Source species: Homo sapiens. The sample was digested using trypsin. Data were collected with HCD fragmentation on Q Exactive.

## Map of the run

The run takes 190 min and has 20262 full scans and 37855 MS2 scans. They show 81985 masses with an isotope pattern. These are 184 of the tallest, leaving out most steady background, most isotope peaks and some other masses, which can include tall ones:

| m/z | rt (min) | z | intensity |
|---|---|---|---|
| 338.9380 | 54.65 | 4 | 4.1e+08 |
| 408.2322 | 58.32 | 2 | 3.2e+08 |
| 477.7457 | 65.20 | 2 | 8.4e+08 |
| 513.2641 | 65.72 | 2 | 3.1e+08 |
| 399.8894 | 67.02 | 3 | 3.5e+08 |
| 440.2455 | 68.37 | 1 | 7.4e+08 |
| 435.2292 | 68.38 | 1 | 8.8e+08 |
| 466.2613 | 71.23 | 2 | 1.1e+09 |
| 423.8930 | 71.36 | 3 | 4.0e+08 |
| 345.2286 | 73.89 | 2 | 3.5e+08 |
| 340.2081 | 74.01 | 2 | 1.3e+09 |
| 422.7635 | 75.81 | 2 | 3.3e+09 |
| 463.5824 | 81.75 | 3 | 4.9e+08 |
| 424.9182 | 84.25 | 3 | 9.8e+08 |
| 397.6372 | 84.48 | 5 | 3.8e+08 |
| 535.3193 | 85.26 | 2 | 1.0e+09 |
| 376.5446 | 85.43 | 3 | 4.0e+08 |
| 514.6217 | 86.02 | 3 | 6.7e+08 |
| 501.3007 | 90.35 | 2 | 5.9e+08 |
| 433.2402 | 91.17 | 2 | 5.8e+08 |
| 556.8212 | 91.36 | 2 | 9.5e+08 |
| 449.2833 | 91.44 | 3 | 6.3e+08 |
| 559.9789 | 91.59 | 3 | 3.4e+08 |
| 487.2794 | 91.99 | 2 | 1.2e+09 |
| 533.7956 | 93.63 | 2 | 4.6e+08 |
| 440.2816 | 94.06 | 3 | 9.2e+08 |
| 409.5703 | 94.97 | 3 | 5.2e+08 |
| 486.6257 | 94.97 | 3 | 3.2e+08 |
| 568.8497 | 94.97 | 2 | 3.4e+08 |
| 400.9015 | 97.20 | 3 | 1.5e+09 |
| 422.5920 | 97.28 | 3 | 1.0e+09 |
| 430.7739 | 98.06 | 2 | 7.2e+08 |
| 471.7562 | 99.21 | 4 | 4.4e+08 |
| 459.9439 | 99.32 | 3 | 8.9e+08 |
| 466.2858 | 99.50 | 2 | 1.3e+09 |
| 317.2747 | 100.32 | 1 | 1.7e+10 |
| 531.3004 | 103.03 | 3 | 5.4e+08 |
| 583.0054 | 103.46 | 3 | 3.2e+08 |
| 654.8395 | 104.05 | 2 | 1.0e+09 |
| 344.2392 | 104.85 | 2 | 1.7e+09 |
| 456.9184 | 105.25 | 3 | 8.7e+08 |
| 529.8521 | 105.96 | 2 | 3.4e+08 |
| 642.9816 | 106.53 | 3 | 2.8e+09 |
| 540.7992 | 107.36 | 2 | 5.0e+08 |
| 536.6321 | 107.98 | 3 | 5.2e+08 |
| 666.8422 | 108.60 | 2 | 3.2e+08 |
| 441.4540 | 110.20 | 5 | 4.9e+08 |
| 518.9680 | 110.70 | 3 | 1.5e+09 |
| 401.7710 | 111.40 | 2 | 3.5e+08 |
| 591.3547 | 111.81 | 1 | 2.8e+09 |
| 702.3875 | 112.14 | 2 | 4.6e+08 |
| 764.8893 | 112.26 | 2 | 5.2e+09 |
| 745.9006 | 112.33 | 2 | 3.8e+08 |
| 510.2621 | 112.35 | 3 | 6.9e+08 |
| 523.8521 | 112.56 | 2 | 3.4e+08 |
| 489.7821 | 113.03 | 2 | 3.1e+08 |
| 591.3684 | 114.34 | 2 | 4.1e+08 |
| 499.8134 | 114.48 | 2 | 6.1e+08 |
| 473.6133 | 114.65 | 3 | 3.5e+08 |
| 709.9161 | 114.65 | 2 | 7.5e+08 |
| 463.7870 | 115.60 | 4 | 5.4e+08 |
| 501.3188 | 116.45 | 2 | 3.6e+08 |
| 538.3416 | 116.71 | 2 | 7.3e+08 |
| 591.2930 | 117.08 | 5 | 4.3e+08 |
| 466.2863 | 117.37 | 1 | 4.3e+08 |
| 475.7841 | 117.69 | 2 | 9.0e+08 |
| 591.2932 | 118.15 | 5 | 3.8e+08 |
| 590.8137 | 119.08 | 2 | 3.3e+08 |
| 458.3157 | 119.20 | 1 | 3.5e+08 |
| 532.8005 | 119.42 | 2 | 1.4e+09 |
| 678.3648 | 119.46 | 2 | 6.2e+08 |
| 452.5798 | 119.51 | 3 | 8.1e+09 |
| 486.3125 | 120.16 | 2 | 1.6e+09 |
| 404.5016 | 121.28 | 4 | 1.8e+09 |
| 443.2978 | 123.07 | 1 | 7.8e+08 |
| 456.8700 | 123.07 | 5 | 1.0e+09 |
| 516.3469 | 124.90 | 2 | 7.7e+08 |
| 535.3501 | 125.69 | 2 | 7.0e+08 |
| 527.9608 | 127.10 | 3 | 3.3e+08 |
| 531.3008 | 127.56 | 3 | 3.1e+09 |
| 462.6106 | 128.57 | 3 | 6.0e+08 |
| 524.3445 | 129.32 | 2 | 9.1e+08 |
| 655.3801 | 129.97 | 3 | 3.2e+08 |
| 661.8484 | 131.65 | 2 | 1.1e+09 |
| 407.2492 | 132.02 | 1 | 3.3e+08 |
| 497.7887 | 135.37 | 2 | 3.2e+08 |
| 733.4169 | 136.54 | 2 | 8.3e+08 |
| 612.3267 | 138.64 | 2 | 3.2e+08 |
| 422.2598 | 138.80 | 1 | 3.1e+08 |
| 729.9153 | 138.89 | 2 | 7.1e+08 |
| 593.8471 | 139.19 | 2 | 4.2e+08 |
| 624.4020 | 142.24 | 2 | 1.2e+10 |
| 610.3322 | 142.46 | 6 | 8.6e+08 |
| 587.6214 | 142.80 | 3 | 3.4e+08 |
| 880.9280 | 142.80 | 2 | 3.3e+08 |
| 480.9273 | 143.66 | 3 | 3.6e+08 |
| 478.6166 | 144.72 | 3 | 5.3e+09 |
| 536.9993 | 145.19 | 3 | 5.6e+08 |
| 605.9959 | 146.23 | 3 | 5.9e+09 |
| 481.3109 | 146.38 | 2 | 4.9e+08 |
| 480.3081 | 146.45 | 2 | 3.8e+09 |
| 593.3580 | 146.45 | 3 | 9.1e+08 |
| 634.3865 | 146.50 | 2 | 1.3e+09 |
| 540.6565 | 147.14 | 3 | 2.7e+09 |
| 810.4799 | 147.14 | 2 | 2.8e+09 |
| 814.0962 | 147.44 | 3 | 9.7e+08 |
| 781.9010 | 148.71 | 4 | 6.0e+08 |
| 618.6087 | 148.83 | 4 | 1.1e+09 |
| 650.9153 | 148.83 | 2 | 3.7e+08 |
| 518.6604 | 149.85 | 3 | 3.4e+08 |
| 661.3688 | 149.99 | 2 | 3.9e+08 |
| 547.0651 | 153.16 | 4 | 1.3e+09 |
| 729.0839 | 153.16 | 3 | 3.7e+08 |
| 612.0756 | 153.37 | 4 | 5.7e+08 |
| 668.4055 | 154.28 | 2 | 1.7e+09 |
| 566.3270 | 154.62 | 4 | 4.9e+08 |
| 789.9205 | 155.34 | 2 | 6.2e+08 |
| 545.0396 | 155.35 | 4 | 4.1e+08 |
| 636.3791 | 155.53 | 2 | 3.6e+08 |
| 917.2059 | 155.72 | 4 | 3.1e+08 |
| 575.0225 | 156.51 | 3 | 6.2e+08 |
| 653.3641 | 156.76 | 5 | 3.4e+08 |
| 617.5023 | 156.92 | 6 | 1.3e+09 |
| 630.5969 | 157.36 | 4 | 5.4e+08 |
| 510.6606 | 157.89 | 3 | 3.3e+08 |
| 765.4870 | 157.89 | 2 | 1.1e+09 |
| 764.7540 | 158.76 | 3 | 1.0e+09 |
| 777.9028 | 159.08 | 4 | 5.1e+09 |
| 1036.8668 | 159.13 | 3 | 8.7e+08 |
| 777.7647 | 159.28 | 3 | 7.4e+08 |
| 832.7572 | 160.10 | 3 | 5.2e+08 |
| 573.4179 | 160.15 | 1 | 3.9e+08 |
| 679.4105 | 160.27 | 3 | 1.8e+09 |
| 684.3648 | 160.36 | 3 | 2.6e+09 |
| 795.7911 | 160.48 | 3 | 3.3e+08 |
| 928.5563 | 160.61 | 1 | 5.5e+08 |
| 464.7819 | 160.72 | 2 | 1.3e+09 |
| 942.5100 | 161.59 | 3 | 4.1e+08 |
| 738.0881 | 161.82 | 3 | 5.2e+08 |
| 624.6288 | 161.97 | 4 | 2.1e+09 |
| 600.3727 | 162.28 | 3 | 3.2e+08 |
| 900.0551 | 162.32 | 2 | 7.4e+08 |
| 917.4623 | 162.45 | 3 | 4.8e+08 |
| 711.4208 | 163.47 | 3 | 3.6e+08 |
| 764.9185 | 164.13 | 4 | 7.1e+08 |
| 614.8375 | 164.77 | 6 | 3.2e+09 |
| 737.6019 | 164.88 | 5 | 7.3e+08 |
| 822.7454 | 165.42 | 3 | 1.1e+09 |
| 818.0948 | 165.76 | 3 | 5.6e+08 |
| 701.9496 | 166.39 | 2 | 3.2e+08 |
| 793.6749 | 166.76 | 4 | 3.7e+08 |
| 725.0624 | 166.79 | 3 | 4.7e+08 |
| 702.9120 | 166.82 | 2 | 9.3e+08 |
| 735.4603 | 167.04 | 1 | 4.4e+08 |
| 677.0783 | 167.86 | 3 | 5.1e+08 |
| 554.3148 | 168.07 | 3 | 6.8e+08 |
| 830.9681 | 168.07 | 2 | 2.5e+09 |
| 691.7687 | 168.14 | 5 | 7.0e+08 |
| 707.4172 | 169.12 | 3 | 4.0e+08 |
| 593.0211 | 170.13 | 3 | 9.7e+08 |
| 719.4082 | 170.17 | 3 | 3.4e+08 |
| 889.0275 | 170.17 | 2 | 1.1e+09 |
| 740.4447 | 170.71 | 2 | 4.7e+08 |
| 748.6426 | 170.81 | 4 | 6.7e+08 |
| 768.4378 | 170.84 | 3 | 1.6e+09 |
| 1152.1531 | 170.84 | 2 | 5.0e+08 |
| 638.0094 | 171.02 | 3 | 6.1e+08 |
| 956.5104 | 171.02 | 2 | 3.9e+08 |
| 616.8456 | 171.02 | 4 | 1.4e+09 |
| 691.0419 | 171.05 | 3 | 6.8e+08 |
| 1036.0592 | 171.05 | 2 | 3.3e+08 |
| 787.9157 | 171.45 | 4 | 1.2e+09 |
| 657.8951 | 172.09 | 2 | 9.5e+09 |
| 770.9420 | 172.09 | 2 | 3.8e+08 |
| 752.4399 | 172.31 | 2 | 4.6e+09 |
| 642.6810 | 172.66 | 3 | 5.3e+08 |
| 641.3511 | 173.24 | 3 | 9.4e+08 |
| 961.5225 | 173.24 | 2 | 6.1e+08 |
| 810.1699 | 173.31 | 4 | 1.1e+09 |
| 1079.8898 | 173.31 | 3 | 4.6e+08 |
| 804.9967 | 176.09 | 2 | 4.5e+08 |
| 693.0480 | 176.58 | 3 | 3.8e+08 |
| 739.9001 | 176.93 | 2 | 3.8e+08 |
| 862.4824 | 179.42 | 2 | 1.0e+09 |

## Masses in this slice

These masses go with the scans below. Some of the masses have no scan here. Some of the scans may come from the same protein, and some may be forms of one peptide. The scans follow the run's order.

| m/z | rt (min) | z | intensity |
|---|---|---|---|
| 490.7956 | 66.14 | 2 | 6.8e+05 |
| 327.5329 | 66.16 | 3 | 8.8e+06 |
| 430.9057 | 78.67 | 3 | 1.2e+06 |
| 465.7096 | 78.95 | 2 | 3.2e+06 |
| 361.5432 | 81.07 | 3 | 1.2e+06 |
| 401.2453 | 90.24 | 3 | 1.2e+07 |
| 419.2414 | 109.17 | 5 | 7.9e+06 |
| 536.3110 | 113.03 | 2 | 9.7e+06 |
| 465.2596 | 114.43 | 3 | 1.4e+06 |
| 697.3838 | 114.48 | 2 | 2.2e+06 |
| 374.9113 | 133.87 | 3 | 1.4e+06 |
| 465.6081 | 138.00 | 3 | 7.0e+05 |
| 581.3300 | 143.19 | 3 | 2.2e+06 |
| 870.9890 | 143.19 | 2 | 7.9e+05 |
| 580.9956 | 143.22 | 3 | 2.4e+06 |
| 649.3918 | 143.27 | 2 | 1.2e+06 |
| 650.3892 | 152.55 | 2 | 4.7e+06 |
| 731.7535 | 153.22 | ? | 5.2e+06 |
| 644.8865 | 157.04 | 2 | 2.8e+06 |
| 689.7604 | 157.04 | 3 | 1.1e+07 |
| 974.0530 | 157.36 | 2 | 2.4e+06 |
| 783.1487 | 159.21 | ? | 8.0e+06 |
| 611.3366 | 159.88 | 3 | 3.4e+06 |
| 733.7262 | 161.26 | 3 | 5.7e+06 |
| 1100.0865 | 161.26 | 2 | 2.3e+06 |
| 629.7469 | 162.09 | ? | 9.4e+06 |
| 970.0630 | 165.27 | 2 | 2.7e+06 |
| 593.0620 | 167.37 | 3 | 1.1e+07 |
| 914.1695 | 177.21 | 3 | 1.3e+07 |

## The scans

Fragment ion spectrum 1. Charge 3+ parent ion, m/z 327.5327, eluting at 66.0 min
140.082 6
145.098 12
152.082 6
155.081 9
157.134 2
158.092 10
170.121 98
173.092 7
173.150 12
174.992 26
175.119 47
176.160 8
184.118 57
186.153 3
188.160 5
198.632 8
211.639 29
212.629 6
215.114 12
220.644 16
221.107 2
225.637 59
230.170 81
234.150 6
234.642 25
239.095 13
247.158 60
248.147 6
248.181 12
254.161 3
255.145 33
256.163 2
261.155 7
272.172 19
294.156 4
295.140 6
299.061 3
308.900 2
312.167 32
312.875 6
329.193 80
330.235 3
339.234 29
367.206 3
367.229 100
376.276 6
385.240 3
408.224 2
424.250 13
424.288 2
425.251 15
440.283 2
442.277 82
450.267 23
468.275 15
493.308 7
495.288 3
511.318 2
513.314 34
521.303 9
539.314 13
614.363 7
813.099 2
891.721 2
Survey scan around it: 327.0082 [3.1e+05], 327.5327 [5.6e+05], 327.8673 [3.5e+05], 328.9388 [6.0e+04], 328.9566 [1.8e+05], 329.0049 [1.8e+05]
Best candidate: (+229.16)-HTALGPR [high, 99%]
Protein: G-protein-signaling modulator 3 (GPSM3, Q9Y4H4)
What each peak is:
367.229  b1
442.277  y4
230.170  intact tag
329.193  y3
225.637  b2-18^2
184.118  b1^2
175.119  y1
513.314  y5
255.145  y2-17
312.167  y3-17
339.234  a1
234.642  b2^2
450.267  b2-18
272.172  y2
468.275  b2
425.251  y4-17
539.314  b3
145.098  internal TA-28
158.092  y1-17
521.303  b3-18
155.081  internal GP
261.155  b3-18^2
614.363  y6
173.092  internal TA
254.161  y2-18
440.283  a2
511.318  a3

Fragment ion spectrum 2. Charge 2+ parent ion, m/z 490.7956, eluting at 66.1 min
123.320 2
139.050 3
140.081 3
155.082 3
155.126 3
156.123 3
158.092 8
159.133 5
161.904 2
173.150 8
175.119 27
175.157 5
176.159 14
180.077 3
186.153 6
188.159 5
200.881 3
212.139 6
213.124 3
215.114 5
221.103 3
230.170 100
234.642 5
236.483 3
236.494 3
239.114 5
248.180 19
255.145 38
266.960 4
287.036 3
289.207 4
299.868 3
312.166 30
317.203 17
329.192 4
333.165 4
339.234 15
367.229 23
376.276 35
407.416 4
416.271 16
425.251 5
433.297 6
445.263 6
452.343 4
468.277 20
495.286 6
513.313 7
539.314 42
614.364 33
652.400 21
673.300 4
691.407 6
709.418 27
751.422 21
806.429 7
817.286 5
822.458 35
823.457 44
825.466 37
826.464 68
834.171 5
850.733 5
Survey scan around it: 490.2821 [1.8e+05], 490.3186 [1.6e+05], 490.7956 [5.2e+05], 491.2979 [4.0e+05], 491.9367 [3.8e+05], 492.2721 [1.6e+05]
Same neutral mass as scan 1, at another charge and at about the same time. Recurring here: that scan's b1, b2, b3, y1, y3, y5 and y6.
Best candidate: (+229.16)-HTALGPR [high, 99%]
Protein: G-protein-signaling modulator 3 (GPSM3, Q9Y4H4)
What each peak is:
230.170  intact tag
539.314  b3
255.145  y2-17
614.364  y6
312.166  y3-17
709.418  b5
175.119  y1
367.229  b1
652.400  b4
468.277  b2
339.234  a1
158.092  y1-17
513.313  y5
691.407  b5-18
425.251  y4-17
329.192  y3

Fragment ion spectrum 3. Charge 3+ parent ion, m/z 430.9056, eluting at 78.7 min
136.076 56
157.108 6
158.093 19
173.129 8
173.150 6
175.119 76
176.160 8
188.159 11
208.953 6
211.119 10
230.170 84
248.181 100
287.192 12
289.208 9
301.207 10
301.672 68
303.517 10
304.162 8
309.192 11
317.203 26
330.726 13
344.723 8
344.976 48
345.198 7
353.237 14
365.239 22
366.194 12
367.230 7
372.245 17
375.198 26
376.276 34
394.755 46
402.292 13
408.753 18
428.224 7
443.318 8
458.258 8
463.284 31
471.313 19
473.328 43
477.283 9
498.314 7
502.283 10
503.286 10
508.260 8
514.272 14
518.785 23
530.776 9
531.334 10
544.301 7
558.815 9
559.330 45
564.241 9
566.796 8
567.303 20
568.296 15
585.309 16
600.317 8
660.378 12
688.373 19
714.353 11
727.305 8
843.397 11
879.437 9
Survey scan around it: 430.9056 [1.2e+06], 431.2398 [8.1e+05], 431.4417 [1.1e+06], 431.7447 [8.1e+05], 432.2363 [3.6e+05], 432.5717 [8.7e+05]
Best candidate: (+229.16)-SLEEARAER isolated at M+1 [high, 99%]
Protein: Homer protein homolog 3 (HOMER3, Q9NSC5)
What each peak is:
230.170  intact tag
175.119  y1
301.672  y5^2
559.330  b3
375.198  y3
317.203  b1
158.093  y1-17
688.373  b4
585.309  y5-17
514.272  y4-17
402.292  a2
366.194  y6^2
660.378  a4
714.353  y6-17
843.397  y7-17
531.334  a3
289.208  a1
304.162  y2
458.258  b6^2
428.224  internal EARA
157.108  y1-18

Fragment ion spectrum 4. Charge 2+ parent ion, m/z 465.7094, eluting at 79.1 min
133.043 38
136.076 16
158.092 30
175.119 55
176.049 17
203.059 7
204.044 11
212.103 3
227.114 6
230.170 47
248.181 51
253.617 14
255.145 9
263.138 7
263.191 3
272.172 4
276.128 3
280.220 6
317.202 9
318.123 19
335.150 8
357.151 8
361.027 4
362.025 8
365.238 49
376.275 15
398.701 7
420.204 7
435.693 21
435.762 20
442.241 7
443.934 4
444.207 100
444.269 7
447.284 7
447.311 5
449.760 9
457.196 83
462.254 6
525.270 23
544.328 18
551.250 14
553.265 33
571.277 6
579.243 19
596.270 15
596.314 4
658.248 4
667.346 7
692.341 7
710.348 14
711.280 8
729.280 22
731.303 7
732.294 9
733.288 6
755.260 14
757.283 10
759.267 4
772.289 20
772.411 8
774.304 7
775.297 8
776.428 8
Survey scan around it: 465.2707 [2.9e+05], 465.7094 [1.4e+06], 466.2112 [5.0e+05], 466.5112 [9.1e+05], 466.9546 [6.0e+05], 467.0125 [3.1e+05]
Best candidate: none found

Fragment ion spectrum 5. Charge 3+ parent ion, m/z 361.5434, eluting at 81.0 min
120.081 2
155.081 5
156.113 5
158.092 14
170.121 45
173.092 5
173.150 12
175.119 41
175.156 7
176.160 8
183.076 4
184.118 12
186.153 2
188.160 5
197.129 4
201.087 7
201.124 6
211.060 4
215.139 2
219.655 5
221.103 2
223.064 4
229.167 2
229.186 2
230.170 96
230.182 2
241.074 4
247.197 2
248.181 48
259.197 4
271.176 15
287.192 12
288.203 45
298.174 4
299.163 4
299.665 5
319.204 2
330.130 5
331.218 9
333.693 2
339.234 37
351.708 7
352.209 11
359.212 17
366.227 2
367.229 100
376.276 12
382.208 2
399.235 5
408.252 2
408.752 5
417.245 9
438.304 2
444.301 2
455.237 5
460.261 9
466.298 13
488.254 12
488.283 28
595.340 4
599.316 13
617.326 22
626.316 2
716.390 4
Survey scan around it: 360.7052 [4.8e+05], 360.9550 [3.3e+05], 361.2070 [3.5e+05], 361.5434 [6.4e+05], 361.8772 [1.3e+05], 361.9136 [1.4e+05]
Best candidate: (+229.16)-HVEAELR [high, 99%]
Protein: Protein phosphatase 1 regulatory subunit 21 (PPP1R21, Q6ZMI0)
What each peak is:
367.229  b1
230.170  intact tag
288.203  y2
175.119  y1
339.234  a1
488.283  y4
617.326  y5
271.176  y2-17
158.092  y1-17
599.316  y5-18
466.298  b2
184.118  b1^2
417.245  y3
201.087  internal EA
399.235  y3-18
173.092  internal EA-28
330.130  internal EAE
595.340  b3
716.390  y6
183.076  internal EA-18
298.174  b3^2
333.693  b4^2
438.304  a2

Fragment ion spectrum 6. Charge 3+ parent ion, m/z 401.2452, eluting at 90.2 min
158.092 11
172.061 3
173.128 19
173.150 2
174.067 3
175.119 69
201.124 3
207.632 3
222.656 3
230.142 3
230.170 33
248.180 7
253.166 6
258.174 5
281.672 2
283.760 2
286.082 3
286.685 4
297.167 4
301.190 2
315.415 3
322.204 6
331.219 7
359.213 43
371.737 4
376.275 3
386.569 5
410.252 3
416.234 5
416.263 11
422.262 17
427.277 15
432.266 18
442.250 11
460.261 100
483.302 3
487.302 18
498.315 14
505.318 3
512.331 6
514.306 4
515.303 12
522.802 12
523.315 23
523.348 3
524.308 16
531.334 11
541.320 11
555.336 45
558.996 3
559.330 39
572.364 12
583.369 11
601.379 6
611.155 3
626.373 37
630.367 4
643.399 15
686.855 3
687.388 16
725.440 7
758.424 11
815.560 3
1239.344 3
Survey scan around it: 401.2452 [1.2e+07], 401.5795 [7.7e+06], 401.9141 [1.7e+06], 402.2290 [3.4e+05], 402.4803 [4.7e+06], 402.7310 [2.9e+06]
Best candidate: (+229.16)-ETVAGALRR [high, 99%]
Protein: CD2 antigen cytoplasmic tail-binding protein 2 (CD2BP2, O95400)
What each peak is:
460.261  b2
175.119  y1
555.336  y5-17
359.213  b1
559.330  b3
626.373  y6-17
230.170  intact tag
173.128  internal TV-28
432.266  a2
422.262  y8^2
687.388  b5
427.277  y3-17
643.399  y6
498.315  y4-17
572.364  y5
442.250  b2-18
531.334  a3
758.424  b6
158.092  y1-17
541.320  b3-18
725.440  y7-17
331.219  y2
322.204  y6^2
258.174  y4^2
630.367  b4
371.737  y7^2
286.685  y5^2
514.306  b8^2
201.124  internal TV
222.656  y3^2

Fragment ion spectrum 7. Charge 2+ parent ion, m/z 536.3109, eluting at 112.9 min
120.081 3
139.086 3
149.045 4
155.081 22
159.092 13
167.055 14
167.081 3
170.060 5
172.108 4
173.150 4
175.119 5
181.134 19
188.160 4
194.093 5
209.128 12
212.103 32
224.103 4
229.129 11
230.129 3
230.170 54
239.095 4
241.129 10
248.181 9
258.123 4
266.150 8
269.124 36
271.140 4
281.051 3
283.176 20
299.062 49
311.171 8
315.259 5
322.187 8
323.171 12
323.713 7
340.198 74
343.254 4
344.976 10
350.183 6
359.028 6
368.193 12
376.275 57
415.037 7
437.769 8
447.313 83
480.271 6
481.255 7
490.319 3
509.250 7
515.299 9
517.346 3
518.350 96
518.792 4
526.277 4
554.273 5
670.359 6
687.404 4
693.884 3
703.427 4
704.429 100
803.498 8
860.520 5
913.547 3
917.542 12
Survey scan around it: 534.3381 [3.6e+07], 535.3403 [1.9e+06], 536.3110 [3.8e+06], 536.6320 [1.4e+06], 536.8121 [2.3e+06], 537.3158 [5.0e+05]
Best candidate: GPGGVWAAK(+229.16) [high, 99%]
Protein: Serum amyloid A-4 protein (SAA4, P35542)
What each peak is:
704.429  y4
518.350  y3
447.313  y2
340.198  a5
376.275  y1
230.170  intact tag
269.124  b4
212.103  b3
155.081  b2
159.092  Imm-W
368.193  b5
917.542  y7
241.129  a4
311.171  internal PGGV
803.498  y5
350.183  b5-18
860.520  y6
194.093  b3-18
554.273  b6
258.123  internal WA
526.277  a6
687.404  y4-17
230.129  internal WA-28

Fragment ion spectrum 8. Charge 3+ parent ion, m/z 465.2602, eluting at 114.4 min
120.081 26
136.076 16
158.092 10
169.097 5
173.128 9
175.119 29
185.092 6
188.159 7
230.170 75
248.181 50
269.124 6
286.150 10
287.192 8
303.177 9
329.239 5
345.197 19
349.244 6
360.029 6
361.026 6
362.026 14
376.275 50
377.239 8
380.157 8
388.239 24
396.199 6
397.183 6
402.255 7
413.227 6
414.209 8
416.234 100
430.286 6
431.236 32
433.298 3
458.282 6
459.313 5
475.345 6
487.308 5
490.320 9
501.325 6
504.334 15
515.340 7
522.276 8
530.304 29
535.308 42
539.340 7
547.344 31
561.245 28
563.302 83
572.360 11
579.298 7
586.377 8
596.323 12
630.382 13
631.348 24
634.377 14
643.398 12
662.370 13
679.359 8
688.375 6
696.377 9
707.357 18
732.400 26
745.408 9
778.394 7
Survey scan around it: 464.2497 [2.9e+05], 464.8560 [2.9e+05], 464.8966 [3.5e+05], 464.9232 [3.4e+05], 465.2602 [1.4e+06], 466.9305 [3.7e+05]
Best candidate: (+229.16)-GEFVTTVQQR [high, 99%]
Protein: Malate dehydrogenase, cytoplasmic (MDH1, P40925)
What each peak is:
416.234  b2
563.302  b3
230.170  intact tag
535.308  a3
431.236  y3
530.304  y4
175.119  y1
732.400  y6
120.081  Imm-F
388.239  a2
631.348  y5
634.377  a4
662.370  b4
158.092  y1-17
286.150  y2-17
745.408  b5-18
303.177  y2
414.209  y3-17
287.192  b1
413.227  y3-18

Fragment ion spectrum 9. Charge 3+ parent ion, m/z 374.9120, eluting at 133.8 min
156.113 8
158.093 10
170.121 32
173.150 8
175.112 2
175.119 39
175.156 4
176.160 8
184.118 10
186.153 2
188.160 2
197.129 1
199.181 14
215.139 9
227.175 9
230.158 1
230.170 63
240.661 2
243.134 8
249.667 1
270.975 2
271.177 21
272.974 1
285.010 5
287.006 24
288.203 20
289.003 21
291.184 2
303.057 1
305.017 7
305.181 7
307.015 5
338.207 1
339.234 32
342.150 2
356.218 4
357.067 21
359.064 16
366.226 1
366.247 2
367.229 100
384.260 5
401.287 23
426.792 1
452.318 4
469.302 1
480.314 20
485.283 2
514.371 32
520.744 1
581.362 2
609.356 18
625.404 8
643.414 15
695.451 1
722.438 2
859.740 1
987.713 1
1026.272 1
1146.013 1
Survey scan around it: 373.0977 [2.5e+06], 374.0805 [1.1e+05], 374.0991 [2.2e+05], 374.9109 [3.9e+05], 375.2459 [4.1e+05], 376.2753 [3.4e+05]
Best candidate: (+229.16)-HLELLLR [high, 99%]
Protein: NLR family member X1 (NLRX1, Q86UT6) (or a close relative)
What each peak is:
367.229  b1
230.170  intact tag
175.119  y1
514.371  y4
339.234  a1
401.287  y3
271.177  y2-17
480.314  b2
288.203  y2
609.356  b3
643.414  y5
199.181  internal LL-28
158.093  y1-17
184.118  b1^2
215.139  internal LE-28
227.175  internal LL
625.404  y5-18
243.134  internal LE
305.181  b3^2
384.260  y3-17
452.318  a2
356.218  internal LEL
240.661  b2^2
581.362  a3
722.438  b4
469.302  internal LELL
338.207  internal LEL-18

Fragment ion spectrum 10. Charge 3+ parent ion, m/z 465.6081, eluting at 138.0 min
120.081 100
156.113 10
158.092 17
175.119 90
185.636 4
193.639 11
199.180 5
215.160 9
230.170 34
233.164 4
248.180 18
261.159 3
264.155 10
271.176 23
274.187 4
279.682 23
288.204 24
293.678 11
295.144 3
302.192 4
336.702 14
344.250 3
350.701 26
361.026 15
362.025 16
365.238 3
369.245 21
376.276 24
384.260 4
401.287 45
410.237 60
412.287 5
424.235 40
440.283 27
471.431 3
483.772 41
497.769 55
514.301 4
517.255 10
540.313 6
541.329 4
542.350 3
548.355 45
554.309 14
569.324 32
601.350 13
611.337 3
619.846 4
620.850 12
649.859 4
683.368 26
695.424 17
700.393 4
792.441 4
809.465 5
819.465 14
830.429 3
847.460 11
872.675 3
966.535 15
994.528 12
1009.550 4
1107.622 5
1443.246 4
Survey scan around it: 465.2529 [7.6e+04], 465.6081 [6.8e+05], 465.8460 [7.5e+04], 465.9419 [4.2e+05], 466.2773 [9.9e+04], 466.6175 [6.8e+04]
Best candidate: (+229.16)-NQVFEFLIR [medium, 70%]; or (+229.16)-NQVEFFLIR [very low, 5%]
The order of two neighbouring residues is in doubt.
Protein: Vacuolar protein sorting-associated protein 8 homolog (VPS8, Q8N3P4), if the peptide is right
What each peak is under the best match:
120.081  Imm-F
175.119  y1
401.287  y3
548.355  y4
230.170  intact tag
288.204  y2
271.176  y2-17
158.092  y1-17
554.309  b3-17
994.528  b6
847.460  b5
1107.622  b7
384.260  y3-17
700.393  b4-18
830.429  b5-17

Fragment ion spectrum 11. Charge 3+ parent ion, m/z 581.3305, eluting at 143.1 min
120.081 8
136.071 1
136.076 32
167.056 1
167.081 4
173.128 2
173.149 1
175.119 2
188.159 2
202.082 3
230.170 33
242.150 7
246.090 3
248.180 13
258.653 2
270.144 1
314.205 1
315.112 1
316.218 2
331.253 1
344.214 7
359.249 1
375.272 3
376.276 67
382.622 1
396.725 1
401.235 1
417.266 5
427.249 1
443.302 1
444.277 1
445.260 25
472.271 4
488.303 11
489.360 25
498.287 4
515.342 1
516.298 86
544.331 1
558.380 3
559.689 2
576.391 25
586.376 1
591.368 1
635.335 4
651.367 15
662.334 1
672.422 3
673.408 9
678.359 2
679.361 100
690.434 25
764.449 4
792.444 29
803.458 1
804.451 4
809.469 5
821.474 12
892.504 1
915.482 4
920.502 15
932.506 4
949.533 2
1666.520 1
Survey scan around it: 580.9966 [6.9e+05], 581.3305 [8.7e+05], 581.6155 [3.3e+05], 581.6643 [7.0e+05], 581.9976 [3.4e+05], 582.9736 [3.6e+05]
Best candidate: (+229.16)-NTAYLQMNSLK(+229.16) isolated at M+1 [high, 99%]
Protein: Immunoglobulin heavy variable 3-73 (IGHV3-73, A0A0B4J1V6)
What each peak is:
679.361  b4
516.298  b3
376.276  y1
230.170  intact tag
136.076  Imm-Y
792.444  b5
576.391  y3
445.260  b2
489.360  y2
690.434  y4
920.502  b6
651.367  a4
821.474  y5
488.303  a3
673.408  y4-17
344.214  b1
242.150  internal LQ
417.266  a2
498.287  b3-18
764.449  a5
804.451  y5-17
932.506  y6-17
672.422  y4-18
246.090  internal MN
202.082  internal NS
558.380  y3-18
949.533  y6
316.218  a1
892.504  a6
359.249  y1-17
427.249  b2-18
662.334  b4-17
803.458  y5-18

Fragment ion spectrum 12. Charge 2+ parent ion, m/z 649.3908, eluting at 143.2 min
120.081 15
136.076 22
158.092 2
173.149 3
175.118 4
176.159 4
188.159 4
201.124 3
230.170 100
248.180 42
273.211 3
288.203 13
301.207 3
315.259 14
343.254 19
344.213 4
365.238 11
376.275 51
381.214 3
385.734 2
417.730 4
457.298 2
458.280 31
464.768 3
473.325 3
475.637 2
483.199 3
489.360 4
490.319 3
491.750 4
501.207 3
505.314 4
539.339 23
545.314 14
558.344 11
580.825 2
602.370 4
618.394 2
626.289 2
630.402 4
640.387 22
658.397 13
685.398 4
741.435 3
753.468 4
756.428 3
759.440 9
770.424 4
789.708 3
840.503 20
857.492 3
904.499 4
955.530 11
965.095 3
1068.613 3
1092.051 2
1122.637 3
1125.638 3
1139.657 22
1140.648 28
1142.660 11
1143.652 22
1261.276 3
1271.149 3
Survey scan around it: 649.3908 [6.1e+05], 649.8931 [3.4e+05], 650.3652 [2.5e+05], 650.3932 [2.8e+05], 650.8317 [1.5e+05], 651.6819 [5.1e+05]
Best candidate: (+229.16)-LDSLTYK(+229.16) [high, 99%]
Protein: Chloride channel CLIC-like protein 1 (CLCC1, Q96S66)
What each peak is:
230.170  intact tag
376.275  y1
458.280  b2
539.339  y2
640.387  y3
136.076  Imm-Y
840.503  y5
343.254  b1
315.259  a1
545.314  b3
658.397  b4
955.530  y6
759.440  b5
904.499  b6-18
630.402  a4
753.468  y4
741.435  b5-18

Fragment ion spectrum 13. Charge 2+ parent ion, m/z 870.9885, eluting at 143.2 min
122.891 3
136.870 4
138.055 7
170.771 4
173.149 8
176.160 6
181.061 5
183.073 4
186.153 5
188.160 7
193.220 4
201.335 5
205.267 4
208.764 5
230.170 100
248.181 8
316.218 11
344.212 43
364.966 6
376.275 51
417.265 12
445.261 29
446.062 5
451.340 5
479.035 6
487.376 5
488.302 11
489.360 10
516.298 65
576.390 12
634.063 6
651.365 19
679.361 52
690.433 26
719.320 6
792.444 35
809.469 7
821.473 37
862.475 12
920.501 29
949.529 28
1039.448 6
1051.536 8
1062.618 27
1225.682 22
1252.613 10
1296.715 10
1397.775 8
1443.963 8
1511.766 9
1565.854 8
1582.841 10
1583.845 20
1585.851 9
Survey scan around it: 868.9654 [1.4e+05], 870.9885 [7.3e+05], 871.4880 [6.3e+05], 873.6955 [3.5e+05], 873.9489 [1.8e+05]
Best candidate: (+229.16)-NTAYLQMNSLK(+229.16) [high, 99%]
Protein: Immunoglobulin heavy variable 3-73 (IGHV3-73, A0A0B4J1V6)
What each peak is:
230.170  intact tag
516.298  b3
679.361  b4
376.275  y1
344.212  b1
821.473  y5
792.444  b5
445.261  b2
920.501  b6
949.529  y6
1062.618  y7
690.433  y4
1225.682  y8
651.365  a4
862.475  precursor-17^2
576.390  y3
417.265  a2
488.302  a3
316.218  a1
1252.613  b9
489.360  y2
1296.715  y9
1051.536  b7
1397.775  y10

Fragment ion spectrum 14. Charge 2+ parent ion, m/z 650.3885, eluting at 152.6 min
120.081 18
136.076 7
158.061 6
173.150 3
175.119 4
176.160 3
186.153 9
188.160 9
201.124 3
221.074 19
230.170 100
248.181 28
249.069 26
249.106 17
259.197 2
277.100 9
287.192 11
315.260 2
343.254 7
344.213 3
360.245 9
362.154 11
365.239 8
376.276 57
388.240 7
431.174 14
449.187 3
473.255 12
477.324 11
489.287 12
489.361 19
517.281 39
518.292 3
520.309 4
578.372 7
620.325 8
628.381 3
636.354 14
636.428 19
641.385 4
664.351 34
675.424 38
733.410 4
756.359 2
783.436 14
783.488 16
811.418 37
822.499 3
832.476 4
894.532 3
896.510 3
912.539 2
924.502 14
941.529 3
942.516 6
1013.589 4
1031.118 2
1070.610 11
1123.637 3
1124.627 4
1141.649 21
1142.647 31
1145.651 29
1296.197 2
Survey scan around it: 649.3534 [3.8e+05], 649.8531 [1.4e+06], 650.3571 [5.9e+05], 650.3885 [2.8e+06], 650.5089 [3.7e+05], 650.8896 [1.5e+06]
Best candidate: (+229.16)-GTEFFLK(+229.16) [high, 99%]
Protein: Nucleus accumbens-associated protein 1 (NACC1, Q96RE7)
What each peak is:
230.170  intact tag
376.276  y1
517.281  b3
811.418  b5
664.351  b4
489.361  y2
636.428  y3
120.081  Imm-F
924.502  b6
636.354  a4
489.287  a3
287.192  b1
360.245  a2
388.240  b2
1013.589  y6
641.385  precursor-18^2
896.510  a6
894.532  y5-18
912.539  y5
259.197  a1

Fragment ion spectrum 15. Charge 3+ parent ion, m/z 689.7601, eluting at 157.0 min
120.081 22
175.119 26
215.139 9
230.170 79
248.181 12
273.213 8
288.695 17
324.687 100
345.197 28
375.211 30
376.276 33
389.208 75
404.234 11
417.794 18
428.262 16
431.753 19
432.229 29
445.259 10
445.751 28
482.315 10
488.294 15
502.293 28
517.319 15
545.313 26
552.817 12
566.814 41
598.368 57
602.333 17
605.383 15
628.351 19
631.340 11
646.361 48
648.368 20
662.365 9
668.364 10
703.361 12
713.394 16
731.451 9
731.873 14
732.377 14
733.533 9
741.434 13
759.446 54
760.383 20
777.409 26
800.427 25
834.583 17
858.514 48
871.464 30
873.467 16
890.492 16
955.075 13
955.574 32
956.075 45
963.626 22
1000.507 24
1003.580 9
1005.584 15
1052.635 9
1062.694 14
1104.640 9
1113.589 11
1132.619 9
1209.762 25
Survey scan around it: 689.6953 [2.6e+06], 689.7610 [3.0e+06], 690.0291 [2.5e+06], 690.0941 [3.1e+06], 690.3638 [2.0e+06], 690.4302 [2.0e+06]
Best candidate: (+229.16)-DSLTLVFVETK(+229.16)K(+229.16) [high, 99%]
Protein: ATP-dependent RNA helicase DDX3X (DDX3X, O00571) (or a close relative)
What each peak is:
230.170  intact tag
759.446  b5
646.361  b4
858.514  b6
376.276  y1
432.229  b2
345.197  b1
545.313  b3
1209.762  y6
963.626  y4
120.081  Imm-F
628.351  b4-18
417.794  y3^2
834.583  y3
1005.584  b7
517.319  a3
605.383  y6^2
1062.694  y5
741.434  b5-18
404.234  a2
482.315  y4^2
733.533  y2
731.451  a5
Looks chimeric with: (+229.16)-RFDEILEASDGIM(+15.99)VAR, 3+, precursor 689.70. Ions: y1 175.119, b3 648.368, y6 662.365, b4 777.409, b5 890.492, b6 1003.580, b7 1132.619

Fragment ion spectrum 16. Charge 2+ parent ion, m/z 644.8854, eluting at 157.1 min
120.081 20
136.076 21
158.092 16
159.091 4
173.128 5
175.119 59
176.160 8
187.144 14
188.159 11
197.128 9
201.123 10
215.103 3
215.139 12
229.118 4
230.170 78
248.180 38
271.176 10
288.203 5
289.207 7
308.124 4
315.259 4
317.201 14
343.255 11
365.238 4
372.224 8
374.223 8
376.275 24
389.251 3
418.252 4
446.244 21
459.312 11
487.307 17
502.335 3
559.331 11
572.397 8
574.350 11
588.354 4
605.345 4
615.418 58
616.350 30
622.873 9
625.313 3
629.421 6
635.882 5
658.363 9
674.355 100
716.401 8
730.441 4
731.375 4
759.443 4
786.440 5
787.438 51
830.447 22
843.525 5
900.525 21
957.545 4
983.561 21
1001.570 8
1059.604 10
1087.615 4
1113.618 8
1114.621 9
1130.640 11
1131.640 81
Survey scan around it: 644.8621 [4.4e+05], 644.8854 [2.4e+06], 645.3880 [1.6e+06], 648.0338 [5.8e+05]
Best candidate: (+229.16)-SEIDLLTIR [high, 99%]
Protein: Annexin A10 (ANXA10, Q9UJ72)
What each peak is:
674.355  b4
230.170  intact tag
175.119  y1
615.418  y5
787.438  b5
446.244  b2
983.561  b7-18
900.525  b6
158.092  y1-17
317.201  b1
187.144  internal LT-28
215.139  internal LT
559.331  b3
201.123  internal ID-28
271.176  y2-17
197.128  internal LT-18
372.224  y3-17
1001.570  b7
289.207  a1
288.203  y2
635.882  precursor-18^2
843.525  y7
418.252  a2
759.443  a5
730.441  y6
229.118  internal ID
502.335  y4
389.251  y3

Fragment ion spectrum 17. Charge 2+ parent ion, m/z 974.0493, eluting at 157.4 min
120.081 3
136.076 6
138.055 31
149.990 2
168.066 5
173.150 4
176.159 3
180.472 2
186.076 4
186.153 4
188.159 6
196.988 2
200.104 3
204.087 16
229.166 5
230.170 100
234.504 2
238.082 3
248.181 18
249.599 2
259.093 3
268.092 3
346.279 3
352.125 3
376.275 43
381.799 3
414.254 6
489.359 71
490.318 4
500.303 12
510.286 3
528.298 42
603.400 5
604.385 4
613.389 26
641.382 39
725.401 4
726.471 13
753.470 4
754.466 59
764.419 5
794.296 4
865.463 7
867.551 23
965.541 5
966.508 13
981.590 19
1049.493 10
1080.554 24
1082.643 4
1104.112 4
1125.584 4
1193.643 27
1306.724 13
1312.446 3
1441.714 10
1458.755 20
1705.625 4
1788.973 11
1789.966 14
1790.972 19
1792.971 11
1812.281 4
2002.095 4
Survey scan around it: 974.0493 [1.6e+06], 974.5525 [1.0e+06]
Best candidate: (+229.16)-PSNLLLNTTC(+57.02)DLK(+229.16) [fairly high, 90%]; or (+229.16)-PSNLLINTTC(+57.02)DLK(+229.16) [very low, 10%]
I/L variants: identical fragment masses.
Protein: Mitogen-activated protein kinase 1 (MAPK1, P28482) (or a close relative)
What each peak is under the best match:
230.170  intact tag
489.359  y2
754.466  b5
376.275  y1
528.298  b3
641.382  b4
1193.643  y8
613.389  a4
1080.554  y7
867.551  b6
1458.755  b11
981.590  b7
966.508  y6
1306.724  y9
726.471  a5
500.303  a3
1441.714  b11-17
865.463  y5
414.254  b2
965.541  precursor-17^2
764.419  y4
604.385  y3
1082.643  b8
510.286  b3-18

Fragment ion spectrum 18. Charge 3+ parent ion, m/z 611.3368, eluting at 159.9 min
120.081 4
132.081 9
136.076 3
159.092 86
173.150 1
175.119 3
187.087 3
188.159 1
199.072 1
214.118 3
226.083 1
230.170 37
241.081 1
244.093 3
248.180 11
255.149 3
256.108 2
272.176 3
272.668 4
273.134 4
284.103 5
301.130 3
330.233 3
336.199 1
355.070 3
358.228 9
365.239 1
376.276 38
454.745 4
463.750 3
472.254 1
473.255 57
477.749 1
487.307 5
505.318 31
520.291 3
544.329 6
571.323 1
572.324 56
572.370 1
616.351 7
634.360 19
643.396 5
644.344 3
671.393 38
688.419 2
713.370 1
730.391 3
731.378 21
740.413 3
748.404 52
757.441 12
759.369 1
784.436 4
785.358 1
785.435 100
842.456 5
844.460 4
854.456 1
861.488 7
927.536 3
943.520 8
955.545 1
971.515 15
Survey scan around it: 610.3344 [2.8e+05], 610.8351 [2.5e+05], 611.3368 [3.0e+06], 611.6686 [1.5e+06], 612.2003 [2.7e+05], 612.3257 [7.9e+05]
Best candidate: (+229.16)-QDVVNWLNEEK(+229.16) [high, 99%]
Protein: Serine/threonine-protein phosphatase 6 regulatory subunit 1 (PPP6R1, Q9UPN7)
What each peak is:
785.435  b5
159.092  Imm-W
473.255  b2
572.324  b3
748.404  y4
376.276  y1
671.393  b4
230.170  intact tag
505.318  y2
731.378  y4-17
634.360  y3
971.515  b6
757.441  a5
358.228  b1
943.520  a6
861.488  y5
616.351  y3-18
544.329  a3
487.307  y2-18
643.396  a4
273.134  internal NW-28
844.460  y5-17
244.093  internal NE
214.118  internal VN
730.391  y4-18
330.233  a1
301.130  internal NW
226.083  internal NE-18

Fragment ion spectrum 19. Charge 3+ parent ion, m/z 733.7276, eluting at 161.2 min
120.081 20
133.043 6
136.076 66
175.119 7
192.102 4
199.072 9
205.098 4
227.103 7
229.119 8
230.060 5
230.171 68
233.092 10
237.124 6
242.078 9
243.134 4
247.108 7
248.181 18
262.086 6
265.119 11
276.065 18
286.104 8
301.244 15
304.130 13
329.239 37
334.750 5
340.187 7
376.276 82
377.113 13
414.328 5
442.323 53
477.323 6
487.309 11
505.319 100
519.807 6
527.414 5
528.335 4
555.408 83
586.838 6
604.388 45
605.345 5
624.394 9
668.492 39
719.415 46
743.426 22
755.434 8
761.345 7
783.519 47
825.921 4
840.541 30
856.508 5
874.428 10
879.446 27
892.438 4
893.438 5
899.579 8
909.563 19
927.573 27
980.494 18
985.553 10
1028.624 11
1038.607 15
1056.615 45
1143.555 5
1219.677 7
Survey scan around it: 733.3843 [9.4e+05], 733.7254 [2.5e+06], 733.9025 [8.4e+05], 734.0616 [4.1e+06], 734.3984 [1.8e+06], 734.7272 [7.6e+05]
Best candidate: (+229.16)-VILLDGSEYTC(+57.02)DVEK(+229.16) [high, 99%]
Protein: Band 4.1-like protein 3 (EPB41L3, Q9Y2J2)
What each peak is:
505.319  y2
555.408  b3
376.276  y1
230.171  intact tag
136.076  Imm-Y
442.323  b2
783.519  b5
719.415  y4
604.388  y3
1056.615  b8
668.492  b4
329.239  b1
840.541  b6
927.573  b7
879.446  y5
909.563  b7-18
276.065  internal C(+57.02)D
980.494  y6
1038.607  b8-18
301.244  a1
377.113  internal TC(+57.02)D
487.309  y2-18
265.119  internal YT
1028.624  a8
899.579  a7
229.119  internal LD
247.108  internal YT-18
1219.677  b9
133.043  Imm-C(cam)
237.124  internal YT-28
262.086  internal TC(+57.02)
414.328  a2
1143.555  y7
527.414  a3

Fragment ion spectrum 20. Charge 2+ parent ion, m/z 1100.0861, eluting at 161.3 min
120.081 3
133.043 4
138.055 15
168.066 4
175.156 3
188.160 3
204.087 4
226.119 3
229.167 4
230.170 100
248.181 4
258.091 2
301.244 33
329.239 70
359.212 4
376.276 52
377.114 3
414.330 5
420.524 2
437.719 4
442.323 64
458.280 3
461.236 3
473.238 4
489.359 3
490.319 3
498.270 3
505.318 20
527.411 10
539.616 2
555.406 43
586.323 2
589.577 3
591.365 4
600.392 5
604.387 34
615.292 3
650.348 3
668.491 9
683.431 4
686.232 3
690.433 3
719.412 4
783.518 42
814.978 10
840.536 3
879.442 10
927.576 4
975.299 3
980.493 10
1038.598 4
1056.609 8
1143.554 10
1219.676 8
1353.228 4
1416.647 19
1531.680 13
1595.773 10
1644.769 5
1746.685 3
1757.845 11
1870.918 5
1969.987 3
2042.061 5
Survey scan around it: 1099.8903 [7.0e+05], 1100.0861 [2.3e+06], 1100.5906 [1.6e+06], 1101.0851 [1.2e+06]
The same neutral mass as scan 19, in a different charge state and at about the same time. The peaks in common include that scan's b9, y1, y2, y3, y4, y5, y6 and y7.
Best candidate: (+229.16)-VILLDGSEYTC(+57.02)DVEK(+229.16) [high, 99%]
Protein: Band 4.1-like protein 3 (EPB41L3, Q9Y2J2)
What each peak is:
230.170  intact tag
329.239  b1
442.323  b2
376.276  y1
555.406  b3
783.518  b5
604.387  y3
301.244  a1
505.318  y2
1416.647  y10
1531.680  y11
1757.845  y13
527.411  a3
980.493  y6
1143.554  y7
1595.773  b12
879.442  y5
668.491  b4
1219.676  b9
1056.609  b8
1870.918  y14
414.330  a2
1644.769  y12
133.043  Imm-C(cam)
719.412  y4
927.576  b7
1038.598  b8-18
840.536  b6
377.114  internal TC(+57.02)D

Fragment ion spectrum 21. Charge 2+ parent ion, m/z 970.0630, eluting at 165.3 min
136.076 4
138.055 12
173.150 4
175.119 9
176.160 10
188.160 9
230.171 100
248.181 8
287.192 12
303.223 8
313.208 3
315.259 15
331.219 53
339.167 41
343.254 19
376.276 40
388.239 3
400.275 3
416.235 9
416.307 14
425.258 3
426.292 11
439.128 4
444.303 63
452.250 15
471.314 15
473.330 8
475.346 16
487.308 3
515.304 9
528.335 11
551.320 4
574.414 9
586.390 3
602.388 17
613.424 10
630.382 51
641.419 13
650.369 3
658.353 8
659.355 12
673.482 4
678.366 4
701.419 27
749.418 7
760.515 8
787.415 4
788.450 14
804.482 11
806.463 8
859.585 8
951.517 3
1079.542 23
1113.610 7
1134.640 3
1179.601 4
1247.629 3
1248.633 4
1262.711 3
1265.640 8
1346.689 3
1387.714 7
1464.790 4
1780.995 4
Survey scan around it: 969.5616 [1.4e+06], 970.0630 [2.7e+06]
Best candidate: (+229.16)-LQGLYC(+57.02)DVSVVVK(+229.16) isolated at M+1 [high, 99%]
Protein: Nucleus accumbens-associated protein 1 (NACC1, Q96RE7)
What each peak is:
230.171  intact tag
376.276  y1
1079.542  b7
343.254  b1
475.346  y2
471.314  b2
315.259  a1
641.419  b4
528.335  b3
804.482  b5
613.424  a4
574.414  y3
1265.640  b9
859.585  y6
760.515  y5
673.482  y4
136.076  Imm-Y
439.128  internal YC(+57.02)D
1248.633  b9-18 isotope
1247.629  b9-18
1346.689  b10-18
1134.640  y8

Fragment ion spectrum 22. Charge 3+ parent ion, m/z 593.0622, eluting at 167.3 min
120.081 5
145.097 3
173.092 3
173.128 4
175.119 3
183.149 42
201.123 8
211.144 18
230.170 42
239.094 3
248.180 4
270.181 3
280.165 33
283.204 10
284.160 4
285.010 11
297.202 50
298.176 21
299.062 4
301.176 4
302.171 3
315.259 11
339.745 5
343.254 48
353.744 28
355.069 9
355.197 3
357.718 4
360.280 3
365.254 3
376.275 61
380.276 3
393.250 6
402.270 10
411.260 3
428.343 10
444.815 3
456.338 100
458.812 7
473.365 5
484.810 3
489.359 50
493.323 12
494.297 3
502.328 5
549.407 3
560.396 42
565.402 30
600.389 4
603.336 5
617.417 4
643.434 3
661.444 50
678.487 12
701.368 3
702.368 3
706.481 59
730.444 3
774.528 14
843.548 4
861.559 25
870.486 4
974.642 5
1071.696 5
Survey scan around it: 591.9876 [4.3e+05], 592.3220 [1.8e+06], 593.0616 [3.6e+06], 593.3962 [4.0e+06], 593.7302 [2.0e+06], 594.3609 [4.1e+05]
Best candidate: (+229.16)-LLHLPLSLTALK(+229.16) [high, 99%]
Protein: Leucine-rich repeat-containing protein 1 (LRRC1, Q9BTT6)
What each peak is:
456.338  b2
376.275  y1
706.481  b4
297.202  b3^2
489.359  y2
661.444  y4
343.254  b1
560.396  y3
230.170  intact tag
183.149  internal LP-28
280.165  internal PLS-18
565.402  a3
353.744  b4^2
861.559  y6
298.176  internal PLS
211.144  internal LP
774.528  y5
678.487  a4
493.323  b7-18^2
315.259  a1
428.343  a2
402.270  b5^2
201.123  internal LS
458.812  b6^2
974.642  y7
1071.696  y8
502.328  b7^2
173.128  internal LS-28
843.548  y6-18
600.389  b9-18^2
284.160  internal SLT-18
302.171  internal SLT
173.092  internal TA
145.097  internal TA-28
643.434  y4-18
411.260  internal LPLS

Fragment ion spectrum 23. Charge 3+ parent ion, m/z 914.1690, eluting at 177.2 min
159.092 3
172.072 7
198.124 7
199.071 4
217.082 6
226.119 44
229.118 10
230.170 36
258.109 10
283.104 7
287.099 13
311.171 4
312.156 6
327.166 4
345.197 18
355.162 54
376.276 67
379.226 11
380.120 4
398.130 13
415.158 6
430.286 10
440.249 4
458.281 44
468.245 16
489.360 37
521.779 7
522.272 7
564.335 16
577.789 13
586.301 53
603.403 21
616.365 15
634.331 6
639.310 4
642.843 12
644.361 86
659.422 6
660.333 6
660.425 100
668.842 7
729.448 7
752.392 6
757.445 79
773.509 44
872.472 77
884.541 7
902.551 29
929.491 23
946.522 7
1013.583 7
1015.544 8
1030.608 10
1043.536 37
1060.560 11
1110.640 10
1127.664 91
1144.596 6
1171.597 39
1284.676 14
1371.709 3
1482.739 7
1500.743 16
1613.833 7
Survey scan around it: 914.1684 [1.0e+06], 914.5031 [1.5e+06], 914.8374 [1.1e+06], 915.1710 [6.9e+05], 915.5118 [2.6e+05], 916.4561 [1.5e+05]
Best candidate: (+229.16)-DLWLDGNQLSELPQEIGNLK(+229.16) [high, 99%]
Protein: Leucine-rich repeat-containing protein 1 (LRRC1, Q9BTT6)
What each peak is:
660.425  y4
1127.664  y8
644.361  b3
757.445  b4
872.472  b5
376.276  y1
355.162  internal PQE
458.281  b2
226.119  internal PQ
773.509  y5
1171.597  b8
489.360  y2
1043.536  b7
230.170  intact tag
902.551  y6
929.491  b6
603.403  y3
345.197  b1
468.245  internal ELPQ
564.335  y8^2
1500.743  b11
616.365  a3
1284.676  b9
287.099  internal DGN
229.118  internal LD
430.286  a2
1110.640  y8-17
258.109  internal QE
1030.608  y7
1015.544  a7
172.072  internal GN
198.124  internal PQ-28
1013.583  y7-17
1482.739  b11-18
884.541  y6-18
1613.833  b12
729.448  a4
415.158  internal DGNQ
217.082  internal SE
639.310  internal PQEIGN
199.071  internal SE-18
159.092  Imm-W
1371.709  b10

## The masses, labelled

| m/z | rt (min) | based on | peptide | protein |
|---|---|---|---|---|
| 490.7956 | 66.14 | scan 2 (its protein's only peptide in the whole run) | (+229.16)-HTALGPR | GPSM3 (rests on one peptide) |
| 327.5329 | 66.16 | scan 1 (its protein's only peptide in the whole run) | (+229.16)-HTALGPR | GPSM3 (rests on one peptide) |
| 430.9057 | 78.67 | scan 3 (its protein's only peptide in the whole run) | (+229.16)-SLEEARAER isolated at M+1 | HOMER3 (rests on one peptide) |
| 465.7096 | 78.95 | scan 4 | unlabelled | - |
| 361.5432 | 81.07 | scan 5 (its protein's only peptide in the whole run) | (+229.16)-HVEAELR | PPP1R21 (rests on one peptide) |
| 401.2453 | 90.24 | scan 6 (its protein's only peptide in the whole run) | (+229.16)-ETVAGALRR | CD2BP2 (rests on one peptide) |
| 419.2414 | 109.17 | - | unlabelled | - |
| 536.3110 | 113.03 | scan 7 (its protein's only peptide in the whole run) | GPGGVWAAK(+229.16) | SAA4 (rests on one peptide) |
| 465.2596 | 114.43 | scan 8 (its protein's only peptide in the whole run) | (+229.16)-GEFVTTVQQR | MDH1 (rests on one peptide) |
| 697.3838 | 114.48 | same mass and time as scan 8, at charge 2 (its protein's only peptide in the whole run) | (+229.16)-GEFVTTVQQR | MDH1 (rests on one peptide) |
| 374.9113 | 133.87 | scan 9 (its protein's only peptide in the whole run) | (+229.16)-HLELLLR | NLRX1 (or a close relative) (rests on one peptide) |
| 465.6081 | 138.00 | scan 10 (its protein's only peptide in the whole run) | (+229.16)-NQVFEFLIR (uncertain) | VPS8, if the peptide is right (rests on one peptide) |
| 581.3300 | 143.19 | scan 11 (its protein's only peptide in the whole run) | (+229.16)-NTAYLQMNSLK(+229.16) isolated at M+1 | IGHV3-73 (rests on one peptide) |
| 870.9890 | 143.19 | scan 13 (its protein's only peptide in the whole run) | (+229.16)-NTAYLQMNSLK(+229.16) | IGHV3-73 (rests on one peptide) |
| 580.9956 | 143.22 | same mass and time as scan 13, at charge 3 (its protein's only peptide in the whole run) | (+229.16)-NTAYLQMNSLK(+229.16) | IGHV3-73 (rests on one peptide) |
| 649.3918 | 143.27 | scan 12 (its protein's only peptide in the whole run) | (+229.16)-LDSLTYK(+229.16) | CLCC1 (rests on one peptide) |
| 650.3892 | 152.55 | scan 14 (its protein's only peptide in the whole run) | (+229.16)-GTEFFLK(+229.16) | NACC1 (rests on one peptide) |
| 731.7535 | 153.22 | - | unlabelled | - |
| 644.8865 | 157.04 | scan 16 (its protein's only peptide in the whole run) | (+229.16)-SEIDLLTIR | ANXA10 (rests on one peptide) |
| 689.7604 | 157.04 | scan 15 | (+229.16)-DSLTLVFVETK(+229.16)K(+229.16) | DDX3X (or a close relative) |
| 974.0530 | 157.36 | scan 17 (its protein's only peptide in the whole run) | (+229.16)-PSNLLLNTTC(+57.02)DLK(+229.16) | MAPK1 (or a close relative) (rests on one peptide) |
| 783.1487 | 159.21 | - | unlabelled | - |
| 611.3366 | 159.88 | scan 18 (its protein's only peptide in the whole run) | (+229.16)-QDVVNWLNEEK(+229.16) | PPP6R1 (rests on one peptide) |
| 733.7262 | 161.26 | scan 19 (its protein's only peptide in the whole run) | (+229.16)-VILLDGSEYTC(+57.02)DVEK(+229.16) | EPB41L3 (rests on one peptide) |
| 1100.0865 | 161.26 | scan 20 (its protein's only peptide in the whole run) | (+229.16)-VILLDGSEYTC(+57.02)DVEK(+229.16) | EPB41L3 (rests on one peptide) |
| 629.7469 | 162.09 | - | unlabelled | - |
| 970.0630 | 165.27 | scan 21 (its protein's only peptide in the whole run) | (+229.16)-LQGLYC(+57.02)DVSVVVK(+229.16) isolated at M+1 | NACC1 (rests on one peptide) |
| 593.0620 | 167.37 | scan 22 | (+229.16)-LLHLPLSLTALK(+229.16) | LRRC1 |
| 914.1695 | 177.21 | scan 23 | (+229.16)-DLWLDGNQLSELPQEIGNLK(+229.16) | LRRC1 |

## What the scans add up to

- Scans 14 and 21: 2 peptides of Nucleus accumbens-associated protein 1 (NACC1, Q96RE7). These scans cover residues 25-37 and 116-122 of its 527 residues.
- Scans 22 and 23: 2 peptides of Leucine-rich repeat-containing protein 1 (LRRC1, Q9BTT6). These scans cover residues 201-220 and 370-381 of its 524 residues.